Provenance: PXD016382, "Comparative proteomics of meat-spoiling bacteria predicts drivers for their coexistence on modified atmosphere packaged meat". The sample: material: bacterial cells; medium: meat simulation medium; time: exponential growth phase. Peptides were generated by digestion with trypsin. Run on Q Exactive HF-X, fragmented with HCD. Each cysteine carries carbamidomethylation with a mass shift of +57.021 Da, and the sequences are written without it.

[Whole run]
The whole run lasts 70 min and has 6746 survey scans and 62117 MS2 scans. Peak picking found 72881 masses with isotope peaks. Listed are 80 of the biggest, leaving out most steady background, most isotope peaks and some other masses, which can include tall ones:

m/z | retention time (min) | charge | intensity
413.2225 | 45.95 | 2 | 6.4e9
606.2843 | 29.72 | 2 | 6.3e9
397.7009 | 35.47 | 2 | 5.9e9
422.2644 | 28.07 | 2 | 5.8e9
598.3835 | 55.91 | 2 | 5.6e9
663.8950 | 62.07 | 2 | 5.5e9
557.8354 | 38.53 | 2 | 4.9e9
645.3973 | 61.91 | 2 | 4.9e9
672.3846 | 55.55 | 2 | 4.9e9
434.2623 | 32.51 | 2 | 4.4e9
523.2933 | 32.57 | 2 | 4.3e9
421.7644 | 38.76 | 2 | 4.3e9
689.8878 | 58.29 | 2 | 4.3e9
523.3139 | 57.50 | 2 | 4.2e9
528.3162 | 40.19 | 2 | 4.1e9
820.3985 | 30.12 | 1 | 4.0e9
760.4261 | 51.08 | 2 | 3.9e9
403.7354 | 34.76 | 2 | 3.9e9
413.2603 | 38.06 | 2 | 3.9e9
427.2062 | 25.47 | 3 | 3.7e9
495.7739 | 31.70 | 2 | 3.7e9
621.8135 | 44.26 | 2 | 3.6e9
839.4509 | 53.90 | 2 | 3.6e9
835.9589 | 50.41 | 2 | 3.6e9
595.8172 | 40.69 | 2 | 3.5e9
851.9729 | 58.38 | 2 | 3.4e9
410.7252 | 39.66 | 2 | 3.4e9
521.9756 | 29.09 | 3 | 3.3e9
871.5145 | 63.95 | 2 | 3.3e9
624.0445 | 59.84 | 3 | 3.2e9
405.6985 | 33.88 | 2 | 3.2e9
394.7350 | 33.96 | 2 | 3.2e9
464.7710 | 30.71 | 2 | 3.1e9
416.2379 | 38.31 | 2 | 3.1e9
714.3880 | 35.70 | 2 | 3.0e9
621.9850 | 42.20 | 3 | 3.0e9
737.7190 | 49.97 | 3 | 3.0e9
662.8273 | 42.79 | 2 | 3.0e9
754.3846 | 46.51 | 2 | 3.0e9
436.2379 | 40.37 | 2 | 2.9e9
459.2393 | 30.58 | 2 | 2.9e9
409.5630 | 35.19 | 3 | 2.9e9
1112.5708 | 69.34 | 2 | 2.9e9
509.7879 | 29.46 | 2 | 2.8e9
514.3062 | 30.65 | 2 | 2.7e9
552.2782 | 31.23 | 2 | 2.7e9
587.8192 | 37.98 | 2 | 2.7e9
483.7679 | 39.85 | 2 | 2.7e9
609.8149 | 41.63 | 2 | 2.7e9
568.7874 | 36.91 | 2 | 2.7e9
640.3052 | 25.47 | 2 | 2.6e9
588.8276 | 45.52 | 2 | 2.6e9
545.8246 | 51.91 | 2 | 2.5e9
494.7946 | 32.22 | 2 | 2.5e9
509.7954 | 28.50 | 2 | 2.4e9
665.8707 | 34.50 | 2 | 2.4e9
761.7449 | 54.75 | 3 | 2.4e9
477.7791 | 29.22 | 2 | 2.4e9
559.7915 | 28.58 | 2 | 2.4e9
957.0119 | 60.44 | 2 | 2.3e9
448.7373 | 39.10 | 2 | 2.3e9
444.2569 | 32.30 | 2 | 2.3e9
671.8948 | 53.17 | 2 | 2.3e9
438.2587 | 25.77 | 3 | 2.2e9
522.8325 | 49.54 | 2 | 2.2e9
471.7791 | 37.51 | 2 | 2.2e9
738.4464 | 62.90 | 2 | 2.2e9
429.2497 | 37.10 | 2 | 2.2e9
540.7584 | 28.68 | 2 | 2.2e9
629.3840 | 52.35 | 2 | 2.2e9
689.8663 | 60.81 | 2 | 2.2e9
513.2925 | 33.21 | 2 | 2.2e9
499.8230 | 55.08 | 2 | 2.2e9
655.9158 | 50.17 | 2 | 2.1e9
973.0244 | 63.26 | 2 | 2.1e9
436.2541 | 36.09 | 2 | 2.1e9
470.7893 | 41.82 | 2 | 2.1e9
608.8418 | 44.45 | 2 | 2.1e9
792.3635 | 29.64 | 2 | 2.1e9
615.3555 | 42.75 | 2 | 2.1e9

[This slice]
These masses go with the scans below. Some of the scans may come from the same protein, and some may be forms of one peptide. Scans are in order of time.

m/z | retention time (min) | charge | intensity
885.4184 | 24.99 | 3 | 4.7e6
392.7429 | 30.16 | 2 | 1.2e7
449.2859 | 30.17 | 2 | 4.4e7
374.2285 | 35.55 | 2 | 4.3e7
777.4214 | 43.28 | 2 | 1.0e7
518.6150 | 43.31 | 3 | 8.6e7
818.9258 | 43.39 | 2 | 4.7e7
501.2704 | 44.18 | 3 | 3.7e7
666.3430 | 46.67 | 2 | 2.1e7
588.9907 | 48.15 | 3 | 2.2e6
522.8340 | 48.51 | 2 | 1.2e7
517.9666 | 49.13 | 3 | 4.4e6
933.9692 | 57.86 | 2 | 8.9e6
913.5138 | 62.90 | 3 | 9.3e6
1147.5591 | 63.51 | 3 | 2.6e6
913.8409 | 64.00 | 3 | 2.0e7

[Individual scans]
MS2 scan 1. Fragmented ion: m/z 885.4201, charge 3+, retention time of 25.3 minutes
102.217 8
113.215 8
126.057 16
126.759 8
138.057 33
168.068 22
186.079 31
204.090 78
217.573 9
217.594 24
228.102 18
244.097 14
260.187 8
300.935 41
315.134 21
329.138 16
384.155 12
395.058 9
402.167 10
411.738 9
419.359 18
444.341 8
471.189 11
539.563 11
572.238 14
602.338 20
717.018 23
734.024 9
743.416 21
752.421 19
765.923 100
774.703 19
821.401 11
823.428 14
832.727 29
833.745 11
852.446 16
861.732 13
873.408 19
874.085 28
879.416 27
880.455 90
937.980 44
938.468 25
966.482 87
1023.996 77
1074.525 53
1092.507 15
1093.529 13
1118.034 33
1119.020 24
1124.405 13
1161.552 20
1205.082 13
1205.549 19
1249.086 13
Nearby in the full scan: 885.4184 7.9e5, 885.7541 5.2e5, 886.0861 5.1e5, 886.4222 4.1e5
Peptide call: not identified

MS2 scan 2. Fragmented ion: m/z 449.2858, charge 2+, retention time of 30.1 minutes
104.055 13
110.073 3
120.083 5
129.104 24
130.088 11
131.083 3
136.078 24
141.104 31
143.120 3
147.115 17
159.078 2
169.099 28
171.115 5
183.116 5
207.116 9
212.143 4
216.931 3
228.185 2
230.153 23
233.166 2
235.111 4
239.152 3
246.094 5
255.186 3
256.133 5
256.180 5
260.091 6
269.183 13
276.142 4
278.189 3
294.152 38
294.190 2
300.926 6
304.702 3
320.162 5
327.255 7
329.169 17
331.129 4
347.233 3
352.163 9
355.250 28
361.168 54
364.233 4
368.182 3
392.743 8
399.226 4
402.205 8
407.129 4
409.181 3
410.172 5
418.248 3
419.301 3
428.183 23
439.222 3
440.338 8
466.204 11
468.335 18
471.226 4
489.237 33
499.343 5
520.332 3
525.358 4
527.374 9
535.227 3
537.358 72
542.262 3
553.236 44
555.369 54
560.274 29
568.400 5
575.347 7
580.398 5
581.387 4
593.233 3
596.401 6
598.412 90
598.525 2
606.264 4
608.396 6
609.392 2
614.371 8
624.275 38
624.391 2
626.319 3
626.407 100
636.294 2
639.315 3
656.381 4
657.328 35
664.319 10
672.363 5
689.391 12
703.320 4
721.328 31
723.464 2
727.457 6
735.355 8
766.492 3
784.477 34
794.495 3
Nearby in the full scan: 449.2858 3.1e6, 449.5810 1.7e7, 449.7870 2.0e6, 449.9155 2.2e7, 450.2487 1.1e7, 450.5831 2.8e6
Peptide call: IGIDRPVK
Posterior probability: 90%
Peak annotations:
| m/z | ion |
|---|---|
| 147.115 | y1 |
| 499.343 | y4 |
| 614.371 | y5 |
| 727.457 | y6 |
| 364.233 | y6 2+ |
| 784.477 | y7 |
| 392.743 | y7 2+ |
| 171.115 | b2 |
| 399.226 | b4 |
| 129.104 | y1-H2O |
| 130.088 | y1-NH3 |
| 143.120 | a2 |
Apparently also in the isolation window: RVVISAPASGDM(ox)K/3 at m/z 449.58, with b2 256.180, y2 294.152, b3 355.250, y3 409.181, y4 466.204, b4 468.335, y5 553.236, b5 555.369, y6 624.275, b6 626.407, y7 721.328, b7 723.464, b8 794.495

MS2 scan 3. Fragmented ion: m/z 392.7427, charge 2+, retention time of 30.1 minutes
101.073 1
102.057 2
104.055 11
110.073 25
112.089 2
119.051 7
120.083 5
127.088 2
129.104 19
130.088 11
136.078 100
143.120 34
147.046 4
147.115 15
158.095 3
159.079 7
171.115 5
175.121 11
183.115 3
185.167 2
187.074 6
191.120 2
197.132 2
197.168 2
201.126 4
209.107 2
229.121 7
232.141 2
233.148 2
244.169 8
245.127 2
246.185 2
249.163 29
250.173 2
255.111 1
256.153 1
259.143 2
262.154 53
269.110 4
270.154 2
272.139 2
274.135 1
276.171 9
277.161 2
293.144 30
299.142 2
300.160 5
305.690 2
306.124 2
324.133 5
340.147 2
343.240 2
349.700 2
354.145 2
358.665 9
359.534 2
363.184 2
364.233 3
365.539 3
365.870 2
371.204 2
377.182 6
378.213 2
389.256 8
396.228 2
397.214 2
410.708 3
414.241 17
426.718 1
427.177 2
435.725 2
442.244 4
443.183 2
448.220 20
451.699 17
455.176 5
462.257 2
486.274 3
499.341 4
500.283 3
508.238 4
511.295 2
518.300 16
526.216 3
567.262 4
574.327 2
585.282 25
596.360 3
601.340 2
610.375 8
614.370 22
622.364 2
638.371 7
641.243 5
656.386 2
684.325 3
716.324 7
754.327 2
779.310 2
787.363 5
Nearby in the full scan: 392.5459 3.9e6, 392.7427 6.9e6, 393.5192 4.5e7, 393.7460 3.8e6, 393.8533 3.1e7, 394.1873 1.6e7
Against scan 2, this peptide measures about 113.09 Da lighter. The two peak together, so the shorter may have broken off the longer in the ion source. Shared peaks include scan 2's y1, y4, y5 and y6 2+.
Peptide call: GIDRPVK
Posterior probability: 90%
Peak annotations:
| m/z | ion |
|---|---|
| 147.115 | y1 |
| 246.185 | y2 |
| 343.240 | y3 |
| 499.341 | y4 |
| 250.173 | y4 2+ |
| 614.370 | y5 |
| 364.233 | y6 2+ |
| 171.115 | b2 |
| 442.244 | b4 |
| 270.154 | b5 2+ |
| 638.371 | b6 |
| 129.104 | y1-H2O |
| 130.088 | y1-NH3 |
| 596.360 | y5-H2O |
| 143.120 | a2 |
| 610.375 | a6 |
| 112.089 | R-NH3 immonium |

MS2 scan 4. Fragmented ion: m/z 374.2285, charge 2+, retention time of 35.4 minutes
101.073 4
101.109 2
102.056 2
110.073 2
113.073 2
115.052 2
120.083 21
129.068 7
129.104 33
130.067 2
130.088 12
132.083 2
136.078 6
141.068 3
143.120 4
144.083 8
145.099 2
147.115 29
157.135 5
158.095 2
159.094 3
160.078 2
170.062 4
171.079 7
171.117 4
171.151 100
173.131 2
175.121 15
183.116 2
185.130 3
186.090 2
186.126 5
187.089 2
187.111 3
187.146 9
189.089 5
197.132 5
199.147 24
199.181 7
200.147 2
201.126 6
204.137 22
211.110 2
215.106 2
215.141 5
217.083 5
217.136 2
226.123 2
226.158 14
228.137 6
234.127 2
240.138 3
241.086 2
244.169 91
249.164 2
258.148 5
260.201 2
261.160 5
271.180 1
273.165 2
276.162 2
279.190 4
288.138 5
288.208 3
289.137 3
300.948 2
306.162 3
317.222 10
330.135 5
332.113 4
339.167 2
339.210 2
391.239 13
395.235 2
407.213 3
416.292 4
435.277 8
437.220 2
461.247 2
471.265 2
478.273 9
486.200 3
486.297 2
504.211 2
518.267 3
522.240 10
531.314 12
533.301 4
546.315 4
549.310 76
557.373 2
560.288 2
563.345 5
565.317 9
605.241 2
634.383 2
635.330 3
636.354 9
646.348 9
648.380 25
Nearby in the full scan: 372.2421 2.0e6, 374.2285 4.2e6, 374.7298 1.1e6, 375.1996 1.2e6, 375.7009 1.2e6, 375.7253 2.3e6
Peptide call: VVASFPK
Posterior probability: 99%
Peak annotations:
| m/z | ion |
|---|---|
| 147.115 | y1 |
| 244.169 | y2 |
| 391.239 | y3 |
| 478.273 | y4 |
| 549.310 | y5 |
| 648.380 | y6 |
| 199.147 | b2 |
| 129.104 | y1-H2O |
| 130.088 | y1-NH3 |
| 226.158 | y2-H2O |
| 461.247 | y4-NH3 |
| 339.210 | b4-H2O |
| 171.151 | a2 |
| 143.120 | internal VA-CO |
| 171.117 | internal VA |
| 240.138 | internal VAS-H2O |
| 258.148 | internal VAS |
| 101.109 | K immonium |
| 120.083 | F immonium |

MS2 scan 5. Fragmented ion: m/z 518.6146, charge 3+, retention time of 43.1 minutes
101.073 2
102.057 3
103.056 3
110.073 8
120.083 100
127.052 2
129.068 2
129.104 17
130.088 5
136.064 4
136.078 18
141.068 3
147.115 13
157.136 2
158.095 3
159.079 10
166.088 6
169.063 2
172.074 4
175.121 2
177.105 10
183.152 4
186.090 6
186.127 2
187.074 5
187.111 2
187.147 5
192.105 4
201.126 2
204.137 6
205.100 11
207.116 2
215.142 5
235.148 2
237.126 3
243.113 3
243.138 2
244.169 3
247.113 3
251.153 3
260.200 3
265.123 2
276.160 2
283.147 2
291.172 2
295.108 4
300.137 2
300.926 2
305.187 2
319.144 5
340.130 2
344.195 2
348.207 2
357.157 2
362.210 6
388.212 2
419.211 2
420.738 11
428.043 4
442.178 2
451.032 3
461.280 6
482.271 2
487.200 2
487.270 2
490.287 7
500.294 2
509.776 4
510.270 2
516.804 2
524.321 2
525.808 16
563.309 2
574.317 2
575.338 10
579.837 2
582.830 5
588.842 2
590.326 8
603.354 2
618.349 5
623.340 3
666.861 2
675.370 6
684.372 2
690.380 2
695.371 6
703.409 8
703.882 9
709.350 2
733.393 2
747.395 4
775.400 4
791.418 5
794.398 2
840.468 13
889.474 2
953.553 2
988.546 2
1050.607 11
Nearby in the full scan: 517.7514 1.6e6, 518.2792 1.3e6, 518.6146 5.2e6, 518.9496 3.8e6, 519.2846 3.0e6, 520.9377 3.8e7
Peptide call: FGNANPIHIEVGTGK
Posterior probability: 99%
Peak annotations:
| m/z | ion |
|---|---|
| 147.115 | y1 |
| 204.137 | y2 |
| 305.187 | y3 |
| 362.210 | y4 |
| 461.280 | y5 |
| 590.326 | y6 |
| 703.409 | y7 |
| 840.468 | y8 |
| 420.738 | y8 2+ |
| 953.553 | y9 |
| 1050.607 | y10 |
| 525.808 | y10 2+ |
| 582.830 | y11 2+ |
| 618.349 | y12 2+ |
| 675.370 | y13 2+ |
| 703.882 | y14 2+ |
| 205.100 | b2 |
| 319.144 | b3 |
| 129.104 | y1-H2O |
| 130.088 | y1-NH3 |
| 186.127 | y2-H2O |
| 187.111 | y2-NH3 |
| 344.195 | y4-H2O |
| 516.804 | y10-H2O 2+ |
| 574.317 | y11-NH3 2+ |
| 666.861 | y13-NH3 2+ |
| 695.371 | y14-NH3 2+ |
| 487.200 | b5-NH3 |
| 177.105 | a2 |
| 141.068 | internal GT-H2O |
| 158.095 | internal NA-CO |
| 159.079 | internal GT |
| 172.074 | internal GN |
| 186.090 | internal NA |
| 215.142 | internal IE-CO |
| 243.113 | internal GNA |
| 243.138 | internal IE |
| 251.153 | internal IH |
| 348.207 | internal PIH |
| 357.157 | internal GNAN |
| 102.057 | E immonium |
| 110.073 | H immonium |
| 120.083 | F immonium |

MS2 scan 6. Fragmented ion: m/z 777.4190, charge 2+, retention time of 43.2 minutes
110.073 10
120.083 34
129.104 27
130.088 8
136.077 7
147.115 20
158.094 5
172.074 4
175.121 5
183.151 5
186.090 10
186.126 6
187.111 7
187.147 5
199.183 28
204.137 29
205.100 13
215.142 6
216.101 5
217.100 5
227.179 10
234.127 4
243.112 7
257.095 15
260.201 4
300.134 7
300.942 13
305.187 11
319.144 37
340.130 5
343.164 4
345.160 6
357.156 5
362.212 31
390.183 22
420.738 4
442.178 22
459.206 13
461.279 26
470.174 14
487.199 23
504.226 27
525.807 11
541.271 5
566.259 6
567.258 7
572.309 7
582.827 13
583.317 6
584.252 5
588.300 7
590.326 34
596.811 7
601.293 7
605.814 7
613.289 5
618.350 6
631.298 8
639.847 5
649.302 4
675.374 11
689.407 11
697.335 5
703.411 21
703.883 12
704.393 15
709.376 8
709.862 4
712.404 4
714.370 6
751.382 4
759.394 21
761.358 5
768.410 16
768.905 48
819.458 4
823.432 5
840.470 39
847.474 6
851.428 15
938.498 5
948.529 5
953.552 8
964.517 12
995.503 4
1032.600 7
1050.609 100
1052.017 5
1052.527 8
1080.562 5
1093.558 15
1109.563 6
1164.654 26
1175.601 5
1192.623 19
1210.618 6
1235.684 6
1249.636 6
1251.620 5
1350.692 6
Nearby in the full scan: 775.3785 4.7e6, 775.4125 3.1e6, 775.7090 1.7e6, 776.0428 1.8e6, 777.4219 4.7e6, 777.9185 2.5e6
The same neutral mass as scan 5, in a different charge state and at about the same time. The peaks in common include that scan's y8 2+, y9, y10, y10 2+, y11 2+, y12 2+, y13 2+ and y14 2+.
Peptide call: FGNANPIHIEVGTGK
Posterior probability: 99%
Peak annotations:
| m/z | ion |
|---|---|
| 147.115 | y1 |
| 204.137 | y2 |
| 305.187 | y3 |
| 362.212 | y4 |
| 461.279 | y5 |
| 590.326 | y6 |
| 703.411 | y7 |
| 840.470 | y8 |
| 420.738 | y8 2+ |
| 953.552 | y9 |
| 1050.609 | y10 |
| 525.807 | y10 2+ |
| 1164.654 | y11 |
| 582.827 | y11 2+ |
| 1235.684 | y12 |
| 618.350 | y12 2+ |
| 675.374 | y13 2+ |
| 703.883 | y14 2+ |
| 205.100 | b2 |
| 319.144 | b3 |
| 390.183 | b4 |
| 504.226 | b5 |
| 714.370 | b7 |
| 851.428 | b8 |
| 964.517 | b9 |
| 1093.558 | b10 |
| 1192.623 | b11 |
| 596.811 | b11 2+ |
| 1350.692 | b13 |
| 129.104 | y1-H2O |
| 130.088 | y1-NH3 |
| 186.126 | y2-H2O |
| 187.111 | y2-NH3 |
| 572.309 | y6-H2O |
| 1032.600 | y10-H2O |
| 487.199 | b5-NH3 |
| 584.252 | b6-NH3 |
| 697.335 | b7-NH3 |
| 1175.601 | b11-NH3 |
| 588.300 | b11-NH3 2+ |
| 823.432 | a8 |
| 768.410 | prec-H2O 2+ |
| 768.905 | prec-NH3 2+ |
| 158.094 | internal NA-CO |
| 172.074 | internal GN |
| 186.090 | internal NA |
| 216.101 | internal GTG |
| 243.112 | internal GNA |
| 300.134 | internal NAN |
| 357.156 | internal GNAN |
| 689.407 | internal PIHIEV |
| 110.073 | H immonium |
| 120.083 | F immonium |

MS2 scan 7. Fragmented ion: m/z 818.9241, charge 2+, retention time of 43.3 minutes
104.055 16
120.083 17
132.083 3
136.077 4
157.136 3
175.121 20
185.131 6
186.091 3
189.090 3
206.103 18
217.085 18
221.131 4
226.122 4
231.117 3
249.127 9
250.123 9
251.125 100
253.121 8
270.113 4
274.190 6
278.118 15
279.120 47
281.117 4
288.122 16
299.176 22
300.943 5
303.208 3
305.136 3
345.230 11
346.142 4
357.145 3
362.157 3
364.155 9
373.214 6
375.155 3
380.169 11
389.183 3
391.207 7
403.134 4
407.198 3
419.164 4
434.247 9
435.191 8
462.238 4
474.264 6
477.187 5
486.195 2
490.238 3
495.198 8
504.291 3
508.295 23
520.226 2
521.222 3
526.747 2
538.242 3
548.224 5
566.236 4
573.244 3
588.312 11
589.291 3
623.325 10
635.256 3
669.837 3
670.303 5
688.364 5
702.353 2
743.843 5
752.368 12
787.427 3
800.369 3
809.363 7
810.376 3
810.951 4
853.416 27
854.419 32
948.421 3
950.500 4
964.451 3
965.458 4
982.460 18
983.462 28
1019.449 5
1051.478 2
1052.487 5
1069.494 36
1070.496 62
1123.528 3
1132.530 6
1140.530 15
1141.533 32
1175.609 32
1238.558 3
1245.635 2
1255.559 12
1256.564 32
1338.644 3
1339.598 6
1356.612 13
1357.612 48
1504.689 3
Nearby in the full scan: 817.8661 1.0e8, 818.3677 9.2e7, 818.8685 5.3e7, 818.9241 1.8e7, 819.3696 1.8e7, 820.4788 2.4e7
Peptide call: IANYPQYVVDTPEK
Posterior probability: 90%
Peak annotations:
| m/z | ion |
|---|---|
| 373.214 | y3 |
| 474.264 | y4 |
| 589.291 | y5 |
| 688.364 | y6 |
| 787.427 | y7 |
| 950.500 | y8 |
| 1175.609 | y10 |
| 588.312 | y10 2+ |
| 669.837 | y11 2+ |
| 185.131 | b2 |
| 299.176 | b3 |
| 462.238 | b4 |
| 157.136 | a2 |
| 434.247 | a4 |
| 136.077 | Y immonium |
Apparently also in the isolation window: MFTDASETEDYAVR/2 at m/z 817.87, with y1 175.121, y2 274.190, b2 279.120, y3 345.230, b3 380.169, b4 495.198, y4 508.295, b5 566.236, y5 623.325, y6 752.368, y7 853.416, y8 982.460, y9 1069.494, y10 1140.530, y11 1255.559, y12 1356.612

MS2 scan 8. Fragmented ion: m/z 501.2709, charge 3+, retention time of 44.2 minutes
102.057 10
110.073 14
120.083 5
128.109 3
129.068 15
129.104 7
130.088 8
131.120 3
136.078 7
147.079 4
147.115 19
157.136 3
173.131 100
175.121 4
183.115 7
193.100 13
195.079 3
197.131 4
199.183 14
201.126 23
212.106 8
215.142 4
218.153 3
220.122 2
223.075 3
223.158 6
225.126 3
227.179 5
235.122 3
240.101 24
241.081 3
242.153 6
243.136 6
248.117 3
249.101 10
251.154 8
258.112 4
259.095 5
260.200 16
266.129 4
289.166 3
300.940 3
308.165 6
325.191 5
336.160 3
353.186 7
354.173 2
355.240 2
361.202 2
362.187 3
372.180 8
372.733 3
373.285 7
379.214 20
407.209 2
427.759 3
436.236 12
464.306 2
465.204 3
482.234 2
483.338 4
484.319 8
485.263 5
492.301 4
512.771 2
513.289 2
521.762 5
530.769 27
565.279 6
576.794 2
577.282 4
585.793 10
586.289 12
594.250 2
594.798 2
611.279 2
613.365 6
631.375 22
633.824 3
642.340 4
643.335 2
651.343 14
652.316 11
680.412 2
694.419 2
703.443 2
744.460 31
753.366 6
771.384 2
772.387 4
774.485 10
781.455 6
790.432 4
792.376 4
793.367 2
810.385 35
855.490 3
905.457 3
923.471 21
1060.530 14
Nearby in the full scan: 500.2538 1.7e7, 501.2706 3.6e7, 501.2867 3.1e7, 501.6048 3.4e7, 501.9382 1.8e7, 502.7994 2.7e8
Peptide call: SLIQHLGTSEFNR
Posterior probability: 99%
Peak annotations:
| m/z | ion |
|---|---|
| 175.121 | y1 |
| 289.166 | y2 |
| 436.236 | y3 |
| 565.279 | y4 |
| 652.316 | y5 |
| 753.366 | y6 |
| 810.385 | y7 |
| 923.471 | y8 |
| 1060.530 | y9 |
| 530.769 | y9 2+ |
| 594.798 | y10 2+ |
| 651.343 | y11 2+ |
| 201.126 | b2 |
| 792.376 | y7-H2O |
| 905.457 | y8-H2O |
| 521.762 | y9-H2O 2+ |
| 585.793 | y10-H2O 2+ |
| 586.289 | y10-NH3 2+ |
| 642.340 | y11-H2O 2+ |
| 183.115 | b2-H2O |
| 173.131 | a2 |
| 199.183 | internal LI-CO |
| 223.158 | internal HL-CO |
| 227.179 | internal LI |
| 242.153 | internal IQ |
| 251.154 | internal HL |
| 266.129 | internal QH |
| 355.240 | internal LIQ |
| 379.214 | internal IQH |
| 465.204 | internal TSEF |
| 492.301 | internal LIQH |
| 102.057 | E immonium |
| 110.073 | H immonium |
| 120.083 | F immonium |

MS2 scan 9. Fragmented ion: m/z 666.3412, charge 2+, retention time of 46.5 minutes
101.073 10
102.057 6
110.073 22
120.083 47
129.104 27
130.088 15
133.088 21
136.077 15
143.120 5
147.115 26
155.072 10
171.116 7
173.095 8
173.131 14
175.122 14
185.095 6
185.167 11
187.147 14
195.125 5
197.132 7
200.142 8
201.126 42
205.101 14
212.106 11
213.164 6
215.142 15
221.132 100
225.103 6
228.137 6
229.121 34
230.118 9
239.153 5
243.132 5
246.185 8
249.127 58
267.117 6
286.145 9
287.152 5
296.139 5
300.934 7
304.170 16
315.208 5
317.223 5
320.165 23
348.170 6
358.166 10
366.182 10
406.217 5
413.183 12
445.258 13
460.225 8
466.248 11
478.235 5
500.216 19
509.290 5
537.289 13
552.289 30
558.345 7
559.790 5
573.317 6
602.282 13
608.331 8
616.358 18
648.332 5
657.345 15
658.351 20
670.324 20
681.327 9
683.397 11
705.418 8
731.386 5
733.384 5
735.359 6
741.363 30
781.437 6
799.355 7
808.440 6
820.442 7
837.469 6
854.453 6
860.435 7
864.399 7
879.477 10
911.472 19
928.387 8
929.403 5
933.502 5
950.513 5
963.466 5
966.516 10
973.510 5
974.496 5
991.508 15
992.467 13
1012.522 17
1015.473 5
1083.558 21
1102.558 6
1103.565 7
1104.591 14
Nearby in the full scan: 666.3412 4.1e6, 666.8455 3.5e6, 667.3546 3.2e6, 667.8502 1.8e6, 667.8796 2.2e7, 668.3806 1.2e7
Peptide call: EVHEEMLFAVK
Posterior probability: 75%
Lower-ranked matches: VEEIEDPLMQK as its M+1 isotope - 10%
The evidence is split between these peptides.
Peak annotations for the leading candidate:
| m/z | ion |
|---|---|
| 147.115 | y1 |
| 246.185 | y2 |
| 317.223 | y3 |
| 837.469 | y7 |
| 966.516 | y8 |
| 1103.565 | y9 |
| 552.289 | y9 2+ |
| 229.121 | b2 |
| 366.182 | b3 |
| 1015.473 | b8 |
| 129.104 | y1-H2O |
| 130.088 | y1-NH3 |
| 820.442 | y7-NH3 |
| 348.170 | b3-H2O |
| 102.057 | a1 |
| 201.126 | a2 |
| 657.345 | prec-H2O 2+ |
| 110.073 | H immonium |
| 120.083 | F immonium |

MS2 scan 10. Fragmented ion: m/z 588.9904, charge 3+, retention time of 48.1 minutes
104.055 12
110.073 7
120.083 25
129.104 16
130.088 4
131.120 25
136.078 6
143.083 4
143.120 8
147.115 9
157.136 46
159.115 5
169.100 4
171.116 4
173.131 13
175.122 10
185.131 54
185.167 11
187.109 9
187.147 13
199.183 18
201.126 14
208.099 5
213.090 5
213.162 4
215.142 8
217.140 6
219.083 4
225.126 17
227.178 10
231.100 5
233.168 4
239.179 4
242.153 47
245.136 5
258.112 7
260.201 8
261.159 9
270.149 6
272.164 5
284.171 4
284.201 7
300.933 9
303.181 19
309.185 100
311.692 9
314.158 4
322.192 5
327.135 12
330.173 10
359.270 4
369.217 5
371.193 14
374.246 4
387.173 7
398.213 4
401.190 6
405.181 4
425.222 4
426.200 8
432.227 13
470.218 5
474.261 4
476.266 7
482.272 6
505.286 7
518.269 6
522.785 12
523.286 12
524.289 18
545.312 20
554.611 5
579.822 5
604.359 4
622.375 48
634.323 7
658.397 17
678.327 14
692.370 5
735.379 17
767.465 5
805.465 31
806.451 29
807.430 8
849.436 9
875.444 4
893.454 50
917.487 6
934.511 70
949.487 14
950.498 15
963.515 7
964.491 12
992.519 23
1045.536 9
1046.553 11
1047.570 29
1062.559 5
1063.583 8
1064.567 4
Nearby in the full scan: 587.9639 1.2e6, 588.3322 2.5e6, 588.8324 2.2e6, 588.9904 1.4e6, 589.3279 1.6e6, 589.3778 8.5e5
Peptide call: ISMSVTVPDNVPGALHK
Posterior probability: 90%
Peak annotations:
| m/z | ion |
|---|---|
| 147.115 | y1 |
| 284.171 | y2 |
| 622.375 | y6 |
| 311.692 | y6 2+ |
| 1047.570 | y10 |
| 524.289 | y10 2+ |
| 201.126 | b2 |
| 518.269 | b5 |
| 129.104 | y1-H2O |
| 130.088 | y1-NH3 |
| 303.181 | y6-NH3 2+ |
| 314.158 | b3-H2O |
| 401.190 | b4-H2O |
| 173.131 | a2 |
| 104.055 | M immonium |
| 110.073 | H immonium |
Apparently also in the isolation window: IQEFLLEQR/2 at m/z 588.33, with y1 175.122, b2 242.153, y3 432.227, y4 545.312, y5 658.397, y6 805.465, y7 934.511

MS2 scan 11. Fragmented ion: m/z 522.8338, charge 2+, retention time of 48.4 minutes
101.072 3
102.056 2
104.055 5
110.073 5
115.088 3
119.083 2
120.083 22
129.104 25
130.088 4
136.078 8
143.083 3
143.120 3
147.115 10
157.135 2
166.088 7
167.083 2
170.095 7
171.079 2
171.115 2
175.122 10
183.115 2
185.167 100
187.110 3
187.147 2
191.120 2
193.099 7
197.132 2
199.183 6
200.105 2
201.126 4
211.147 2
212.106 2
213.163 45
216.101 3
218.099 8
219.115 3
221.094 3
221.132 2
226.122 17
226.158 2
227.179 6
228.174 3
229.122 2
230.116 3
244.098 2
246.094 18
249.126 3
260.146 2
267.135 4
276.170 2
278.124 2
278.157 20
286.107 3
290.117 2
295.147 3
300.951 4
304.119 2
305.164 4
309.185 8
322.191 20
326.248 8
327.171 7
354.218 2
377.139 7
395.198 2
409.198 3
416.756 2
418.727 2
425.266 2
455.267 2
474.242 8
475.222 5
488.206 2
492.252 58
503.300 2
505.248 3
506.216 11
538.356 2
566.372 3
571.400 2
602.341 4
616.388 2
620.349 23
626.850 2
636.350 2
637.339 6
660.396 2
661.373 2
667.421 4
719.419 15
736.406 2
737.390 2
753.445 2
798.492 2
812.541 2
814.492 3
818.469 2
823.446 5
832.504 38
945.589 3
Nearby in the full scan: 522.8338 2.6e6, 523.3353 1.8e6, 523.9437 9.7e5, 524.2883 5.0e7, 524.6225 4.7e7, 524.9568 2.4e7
Peptide call: VILVKPQTF
Posterior probability: 98%
Peak annotations:
| m/z | ion |
|---|---|
| 166.088 | y1 |
| 267.135 | y2 |
| 395.198 | y3 |
| 492.252 | y4 |
| 620.349 | y5 |
| 719.419 | y6 |
| 832.504 | y7 |
| 416.756 | y7 2+ |
| 945.589 | y8 |
| 213.163 | b2 |
| 326.248 | b3 |
| 249.126 | y2-H2O |
| 474.242 | y4-H2O |
| 475.222 | y4-NH3 |
| 602.341 | y5-H2O |
| 814.492 | y7-H2O |
| 185.167 | a2 |
| 199.183 | internal IL-CO |
| 212.106 | internal QT-H2O |
| 226.122 | internal PQ |
| 226.158 | internal KP |
| 227.179 | internal IL |
| 228.174 | internal VK |
| 230.116 | internal QT |
| 327.171 | internal PQT |
| 354.218 | internal KPQ |
| 455.267 | internal KPQT |
| 101.072 | Q immonium |
| 120.083 | F immonium |

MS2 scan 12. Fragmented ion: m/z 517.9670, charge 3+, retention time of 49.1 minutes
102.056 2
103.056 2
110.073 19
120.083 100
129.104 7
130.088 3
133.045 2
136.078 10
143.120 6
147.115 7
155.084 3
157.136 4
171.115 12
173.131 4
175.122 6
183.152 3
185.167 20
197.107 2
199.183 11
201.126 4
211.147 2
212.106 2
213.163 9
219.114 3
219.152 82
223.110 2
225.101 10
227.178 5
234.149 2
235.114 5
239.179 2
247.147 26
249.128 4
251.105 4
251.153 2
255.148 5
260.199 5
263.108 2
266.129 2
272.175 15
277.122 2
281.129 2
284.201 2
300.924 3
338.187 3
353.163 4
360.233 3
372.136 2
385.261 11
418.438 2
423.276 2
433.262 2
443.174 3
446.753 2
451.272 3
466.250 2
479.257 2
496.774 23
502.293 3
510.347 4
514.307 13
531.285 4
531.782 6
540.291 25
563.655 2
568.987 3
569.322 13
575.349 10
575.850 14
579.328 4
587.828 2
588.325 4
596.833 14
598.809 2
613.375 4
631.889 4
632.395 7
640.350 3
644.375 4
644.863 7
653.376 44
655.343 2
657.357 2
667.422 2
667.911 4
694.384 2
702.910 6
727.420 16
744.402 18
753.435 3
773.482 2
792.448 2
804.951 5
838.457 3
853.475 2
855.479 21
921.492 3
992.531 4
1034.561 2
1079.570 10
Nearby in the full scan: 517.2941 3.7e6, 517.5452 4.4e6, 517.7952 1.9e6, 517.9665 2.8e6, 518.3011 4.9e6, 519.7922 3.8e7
Peptide call: FVLLSHQNVELPR
Posterior probability: 99%
Peak annotations:
| m/z | ion |
|---|---|
| 175.122 | y1 |
| 272.175 | y2 |
| 385.261 | y3 |
| 514.307 | y4 |
| 613.375 | y5 |
| 727.420 | y6 |
| 855.479 | y7 |
| 992.531 | y8 |
| 496.774 | y8 2+ |
| 1079.570 | y9 |
| 540.291 | y9 2+ |
| 596.833 | y10 2+ |
| 653.376 | y11 2+ |
| 702.910 | y12 2+ |
| 247.147 | b2 |
| 360.233 | b3 |
| 255.148 | y2-NH3 |
| 838.457 | y7-NH3 |
| 531.285 | y9-H2O 2+ |
| 531.782 | y9-NH3 2+ |
| 587.828 | y10-H2O 2+ |
| 588.325 | y10-NH3 2+ |
| 644.375 | y11-H2O 2+ |
| 644.863 | y11-NH3 2+ |
| 219.152 | a2 |
| 173.131 | internal LS-CO |
| 183.152 | internal LP-CO |
| 185.167 | internal VL-CO |
| 197.107 | internal SH-CO |
| 199.183 | internal LL-CO |
| 201.126 | internal LS |
| 211.147 | internal LP |
| 213.163 | internal VL |
| 225.101 | internal SH |
| 227.178 | internal LL |
| 266.129 | internal HQ |
| 338.187 | internal LSH |
| 353.163 | internal SHQ |
| 451.272 | internal LLSH |
| 466.250 | internal LSHQ |
| 102.056 | E immonium |
| 110.073 | H immonium |
| 120.083 | F immonium |

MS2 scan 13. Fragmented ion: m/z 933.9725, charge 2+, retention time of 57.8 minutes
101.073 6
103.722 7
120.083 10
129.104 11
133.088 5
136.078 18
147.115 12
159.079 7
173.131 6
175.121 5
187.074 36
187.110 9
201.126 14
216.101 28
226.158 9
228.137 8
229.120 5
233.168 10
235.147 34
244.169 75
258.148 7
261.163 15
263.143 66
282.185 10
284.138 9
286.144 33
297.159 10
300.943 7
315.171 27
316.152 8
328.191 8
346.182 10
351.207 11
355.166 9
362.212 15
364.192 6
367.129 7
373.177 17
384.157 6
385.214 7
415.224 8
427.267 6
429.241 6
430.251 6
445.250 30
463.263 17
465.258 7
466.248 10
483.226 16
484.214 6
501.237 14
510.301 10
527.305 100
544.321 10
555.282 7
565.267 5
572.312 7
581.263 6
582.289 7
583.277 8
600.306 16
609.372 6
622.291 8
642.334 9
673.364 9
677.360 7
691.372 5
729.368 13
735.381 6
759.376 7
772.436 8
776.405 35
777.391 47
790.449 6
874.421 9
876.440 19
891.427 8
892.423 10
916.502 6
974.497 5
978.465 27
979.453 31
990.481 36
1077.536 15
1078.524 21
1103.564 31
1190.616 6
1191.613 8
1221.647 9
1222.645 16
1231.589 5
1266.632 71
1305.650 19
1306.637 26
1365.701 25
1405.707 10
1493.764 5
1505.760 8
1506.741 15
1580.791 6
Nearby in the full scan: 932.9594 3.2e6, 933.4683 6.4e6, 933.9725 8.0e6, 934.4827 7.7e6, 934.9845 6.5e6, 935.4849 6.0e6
Peptide call: GEVSQVYLNFSDPWPK as its M+1 isotope
Posterior probability: 99%
Peak annotations:
| m/z | ion |
|---|---|
| 147.115 | y1 |
| 244.169 | y2 |
| 430.251 | y3 |
| 527.305 | y4 |
| 642.334 | y5 |
| 729.368 | y6 |
| 876.440 | y7 |
| 990.481 | y8 |
| 1103.564 | y9 |
| 1266.632 | y10 |
| 1365.701 | y11 |
| 1493.764 | y12 |
| 1580.791 | y13 |
| 187.074 | b2 |
| 286.144 | b3 |
| 373.177 | b4 |
| 501.237 | b5 |
| 600.306 | b6 |
| 129.104 | y1-H2O |
| 226.158 | y2-H2O |
| 355.166 | b4-H2O |
| 483.226 | b5-H2O |
| 484.214 | b5-NH3 |
| 583.277 | b6-NH3 |
| 159.079 | a2 |
| 258.148 | a3 |
| 572.312 | a6 |
| 297.159 | internal VSQ-H2O |
| 315.171 | internal VSQ |
| 316.152 | internal EVS |
| 101.073 | Q immonium |
| 120.083 | F immonium |
| 136.078 | Y immonium |

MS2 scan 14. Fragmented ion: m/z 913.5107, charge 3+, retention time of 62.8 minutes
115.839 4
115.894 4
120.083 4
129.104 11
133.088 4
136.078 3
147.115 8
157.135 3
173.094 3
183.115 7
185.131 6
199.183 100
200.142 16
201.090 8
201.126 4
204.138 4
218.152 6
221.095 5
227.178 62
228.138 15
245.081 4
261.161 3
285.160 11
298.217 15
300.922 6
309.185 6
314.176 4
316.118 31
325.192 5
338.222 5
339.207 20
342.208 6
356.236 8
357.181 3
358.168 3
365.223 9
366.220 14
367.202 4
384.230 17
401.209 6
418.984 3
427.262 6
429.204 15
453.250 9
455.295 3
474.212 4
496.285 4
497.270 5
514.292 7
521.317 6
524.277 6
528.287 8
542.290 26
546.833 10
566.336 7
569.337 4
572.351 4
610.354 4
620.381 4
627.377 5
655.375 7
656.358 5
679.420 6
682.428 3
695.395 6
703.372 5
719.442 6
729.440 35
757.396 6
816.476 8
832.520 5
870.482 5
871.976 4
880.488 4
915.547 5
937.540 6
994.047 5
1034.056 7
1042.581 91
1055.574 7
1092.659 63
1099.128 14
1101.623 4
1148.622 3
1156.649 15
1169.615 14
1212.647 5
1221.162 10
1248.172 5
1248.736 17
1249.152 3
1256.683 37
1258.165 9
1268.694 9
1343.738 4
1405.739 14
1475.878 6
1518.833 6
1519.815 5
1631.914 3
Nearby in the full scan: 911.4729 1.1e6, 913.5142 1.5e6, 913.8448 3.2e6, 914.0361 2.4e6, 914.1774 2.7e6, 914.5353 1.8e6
Peptide call: LIAEDLPNLQLLHVNGGALTQYFAK
Posterior probability: 99%
Peak annotations:
| m/z | ion |
|---|---|
| 147.115 | y1 |
| 218.152 | y2 |
| 365.223 | y3 |
| 183.115 | y3 2+ |
| 528.287 | y4 |
| 656.358 | y5 |
| 757.396 | y6 |
| 870.482 | y7 |
| 1055.574 | y10 |
| 1169.615 | y11 |
| 1268.694 | y12 |
| 1405.739 | y13 |
| 703.372 | y13 2+ |
| 1518.833 | y14 |
| 1631.914 | y15 |
| 880.488 | y16 2+ |
| 994.047 | y18 2+ |
| 1042.581 | y19 2+ |
| 1099.128 | y20 2+ |
| 1156.649 | y21 2+ |
| 1221.162 | y22 2+ |
| 1256.683 | y23 2+ |
| 227.178 | b2 |
| 298.217 | b3 |
| 427.262 | b4 |
| 542.290 | b5 |
| 655.375 | b6 |
| 129.104 | y1-H2O |
| 200.142 | y2-H2O |
| 201.126 | y2-NH3 |
| 871.976 | y16-NH3 2+ |
| 1034.056 | y19-NH3 2+ |
| 1212.647 | y22-NH3 2+ |
| 1248.172 | y23-NH3 2+ |
| 524.277 | b5-H2O |
| 199.183 | a2 |
| 514.292 | a5 |
| 627.377 | a6 |
| 157.135 | internal IA-CO |
| 173.094 | internal AE-CO |
| 185.131 | internal IA |
| 201.090 | internal AE |
| 228.138 | internal NL |
| 245.081 | internal ED |
| 314.176 | internal IAE |
| 316.118 | internal AED |
| 325.192 | internal LPN |
| 358.168 | internal EDL |
| 429.204 | internal IAED |
| 453.250 | internal PNLQ |
| 566.336 | internal PNLQL |
| 679.420 | internal PNLQLL |
| 120.083 | F immonium |
| 136.078 | Y immonium |

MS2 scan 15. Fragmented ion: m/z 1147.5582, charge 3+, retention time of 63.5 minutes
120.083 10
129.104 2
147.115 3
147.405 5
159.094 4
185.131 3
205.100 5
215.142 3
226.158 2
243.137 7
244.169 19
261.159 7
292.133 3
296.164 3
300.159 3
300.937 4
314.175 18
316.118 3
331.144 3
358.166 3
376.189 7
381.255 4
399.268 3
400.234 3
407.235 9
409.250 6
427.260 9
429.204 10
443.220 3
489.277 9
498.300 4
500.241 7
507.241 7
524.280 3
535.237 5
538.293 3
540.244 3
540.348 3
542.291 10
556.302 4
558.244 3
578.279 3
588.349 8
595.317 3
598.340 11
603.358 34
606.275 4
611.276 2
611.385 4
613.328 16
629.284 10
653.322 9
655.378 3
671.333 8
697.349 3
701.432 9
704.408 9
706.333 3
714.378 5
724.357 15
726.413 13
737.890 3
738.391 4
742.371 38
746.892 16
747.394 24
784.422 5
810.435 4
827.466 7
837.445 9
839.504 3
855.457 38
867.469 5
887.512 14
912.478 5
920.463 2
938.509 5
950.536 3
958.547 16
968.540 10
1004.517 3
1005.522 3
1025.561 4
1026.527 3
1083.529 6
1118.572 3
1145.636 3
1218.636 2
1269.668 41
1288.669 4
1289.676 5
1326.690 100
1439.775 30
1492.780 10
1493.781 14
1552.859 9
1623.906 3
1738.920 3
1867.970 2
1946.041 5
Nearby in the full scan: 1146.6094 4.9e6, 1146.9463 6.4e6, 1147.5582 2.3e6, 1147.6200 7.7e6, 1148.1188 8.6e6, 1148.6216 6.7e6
Peptide call: no confident match

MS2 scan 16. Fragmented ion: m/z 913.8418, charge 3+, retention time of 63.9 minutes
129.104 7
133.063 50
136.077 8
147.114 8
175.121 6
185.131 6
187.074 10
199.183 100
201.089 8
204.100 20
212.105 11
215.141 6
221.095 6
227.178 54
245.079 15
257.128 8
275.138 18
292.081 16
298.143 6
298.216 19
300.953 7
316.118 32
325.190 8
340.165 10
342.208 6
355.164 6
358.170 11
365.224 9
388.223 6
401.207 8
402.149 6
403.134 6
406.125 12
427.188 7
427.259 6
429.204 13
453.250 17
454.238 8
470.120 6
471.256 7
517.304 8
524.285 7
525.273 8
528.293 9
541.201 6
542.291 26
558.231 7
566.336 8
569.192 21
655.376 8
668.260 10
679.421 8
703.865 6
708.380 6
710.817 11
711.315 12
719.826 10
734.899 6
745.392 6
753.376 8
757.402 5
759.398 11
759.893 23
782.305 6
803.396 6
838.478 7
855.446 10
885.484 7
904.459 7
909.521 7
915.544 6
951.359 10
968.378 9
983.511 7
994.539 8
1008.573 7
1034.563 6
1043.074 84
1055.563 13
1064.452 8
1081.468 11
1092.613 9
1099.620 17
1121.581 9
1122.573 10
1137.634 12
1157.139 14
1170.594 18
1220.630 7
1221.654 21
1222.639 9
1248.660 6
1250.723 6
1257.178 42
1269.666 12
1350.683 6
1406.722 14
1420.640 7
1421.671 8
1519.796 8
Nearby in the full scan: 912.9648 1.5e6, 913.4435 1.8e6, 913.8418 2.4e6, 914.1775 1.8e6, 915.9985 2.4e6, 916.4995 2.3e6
Against scan 14, this peptide measures about 0.99 Da heavier. The peaks in common include that scan's b4, b5, b6, y1, y3, y4, y6 and y10. Shifted by that mass, divided by the ion's charge: that scan's y11 to 1170.594, y12 to 1269.666, y13 to 1406.722, y13 2+ to 703.865, y14 to 1519.796.
Peptide call: LIAEDLPNLQLLHVN(deam)GGALTQYFAK
Posterior probability: 99%
Peak annotations:
| m/z | ion |
|---|---|
| 147.114 | y1 |
| 365.224 | y3 |
| 528.293 | y4 |
| 757.402 | y6 |
| 471.256 | y8 2+ |
| 1055.563 | y10 |
| 1170.594 | y11 |
| 1269.666 | y12 |
| 1406.722 | y13 |
| 703.865 | y13 2+ |
| 1519.796 | y14 |
| 994.539 | y18 2+ |
| 1043.074 | y19 2+ |
| 1099.620 | y20 2+ |
| 1157.139 | y21 2+ |
| 1221.654 | y22 2+ |
| 1257.178 | y23 2+ |
| 227.178 | b2 |
| 298.216 | b3 |
| 427.259 | b4 |
| 542.291 | b5 |
| 655.376 | b6 |
| 129.104 | y1-H2O |
| 1034.563 | y19-NH3 2+ |
| 1248.660 | y23-NH3 2+ |
| 524.285 | b5-H2O |
| 199.183 | a2 |
| 185.131 | internal IA |
| 201.089 | internal AE |
| 212.105 | internal PN |
| 215.141 | internal LT |
| 245.079 | internal ED |
| 316.118 | internal AED |
| 325.190 | internal LPN |
| 429.204 | internal IAED |
| 453.250 | internal PNLQ |
| 566.336 | internal PNLQL |
| 679.421 | internal PNLQLL |
| 136.077 | Y immonium |

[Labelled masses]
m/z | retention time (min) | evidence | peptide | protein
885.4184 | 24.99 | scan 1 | unlabelled | -
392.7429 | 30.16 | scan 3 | GIDRPVK | pth
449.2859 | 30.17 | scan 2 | IGIDRPVK | pth
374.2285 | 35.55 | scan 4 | VVASFPK | trmB
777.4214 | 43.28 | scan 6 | FGNANPIHIEVGTGK | trmB
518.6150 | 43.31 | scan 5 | FGNANPIHIEVGTGK | trmB
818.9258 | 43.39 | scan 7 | IANYPQYVVDTPEK | trmB
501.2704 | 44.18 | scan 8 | SLIQHLGTSEFNR | pth
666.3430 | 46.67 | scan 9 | EVHEEMLFAVK (uncertain) | pth, if the peptide is right
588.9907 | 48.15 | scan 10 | ISMSVTVPDNVPGALHK | Prephenate dehydratase (A0A7Z8D0D9)
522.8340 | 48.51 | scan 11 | VILVKPQTF | pth
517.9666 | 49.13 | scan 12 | FVLLSHQNVELPR | Prephenate dehydratase (A0A7Z8D0D9)
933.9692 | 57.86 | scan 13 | GEVSQVYLNFSDPWPK as its M+1 isotope | trmB
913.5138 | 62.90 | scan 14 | LIAEDLPNLQLLHVNGGALTQYFAK | trmB
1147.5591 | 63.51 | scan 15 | unlabelled | -
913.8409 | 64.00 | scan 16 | LIAEDLPNLQLLHVN(deam)GGALTQYFAK | trmB

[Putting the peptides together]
- Scans 2, 3, 8 and 11: 4 peptides of Peptidyl-tRNA hydrolase (pth, A0AAW8R8D8). These scans cover residues 56-64, 116-128 and 131-138 of its 189 residues. Scan 9 may belong here too.
- Scans 4, 5, 6, 7, 13, 14 and 16: 5 peptides of tRNA (guanine-N(7)-)-methyltransferase (trmB, A0A2R7ZZ66). These scans cover residues 13-26, 35-49, 82-122 and 207-213 of its 214 residues.
- Scans 10 and 12: 2 peptides of Prephenate dehydratase (CKN69_04985, A0A7Z8D0D9). These scans cover residues 177-189 and 196-212 of its 280 residues.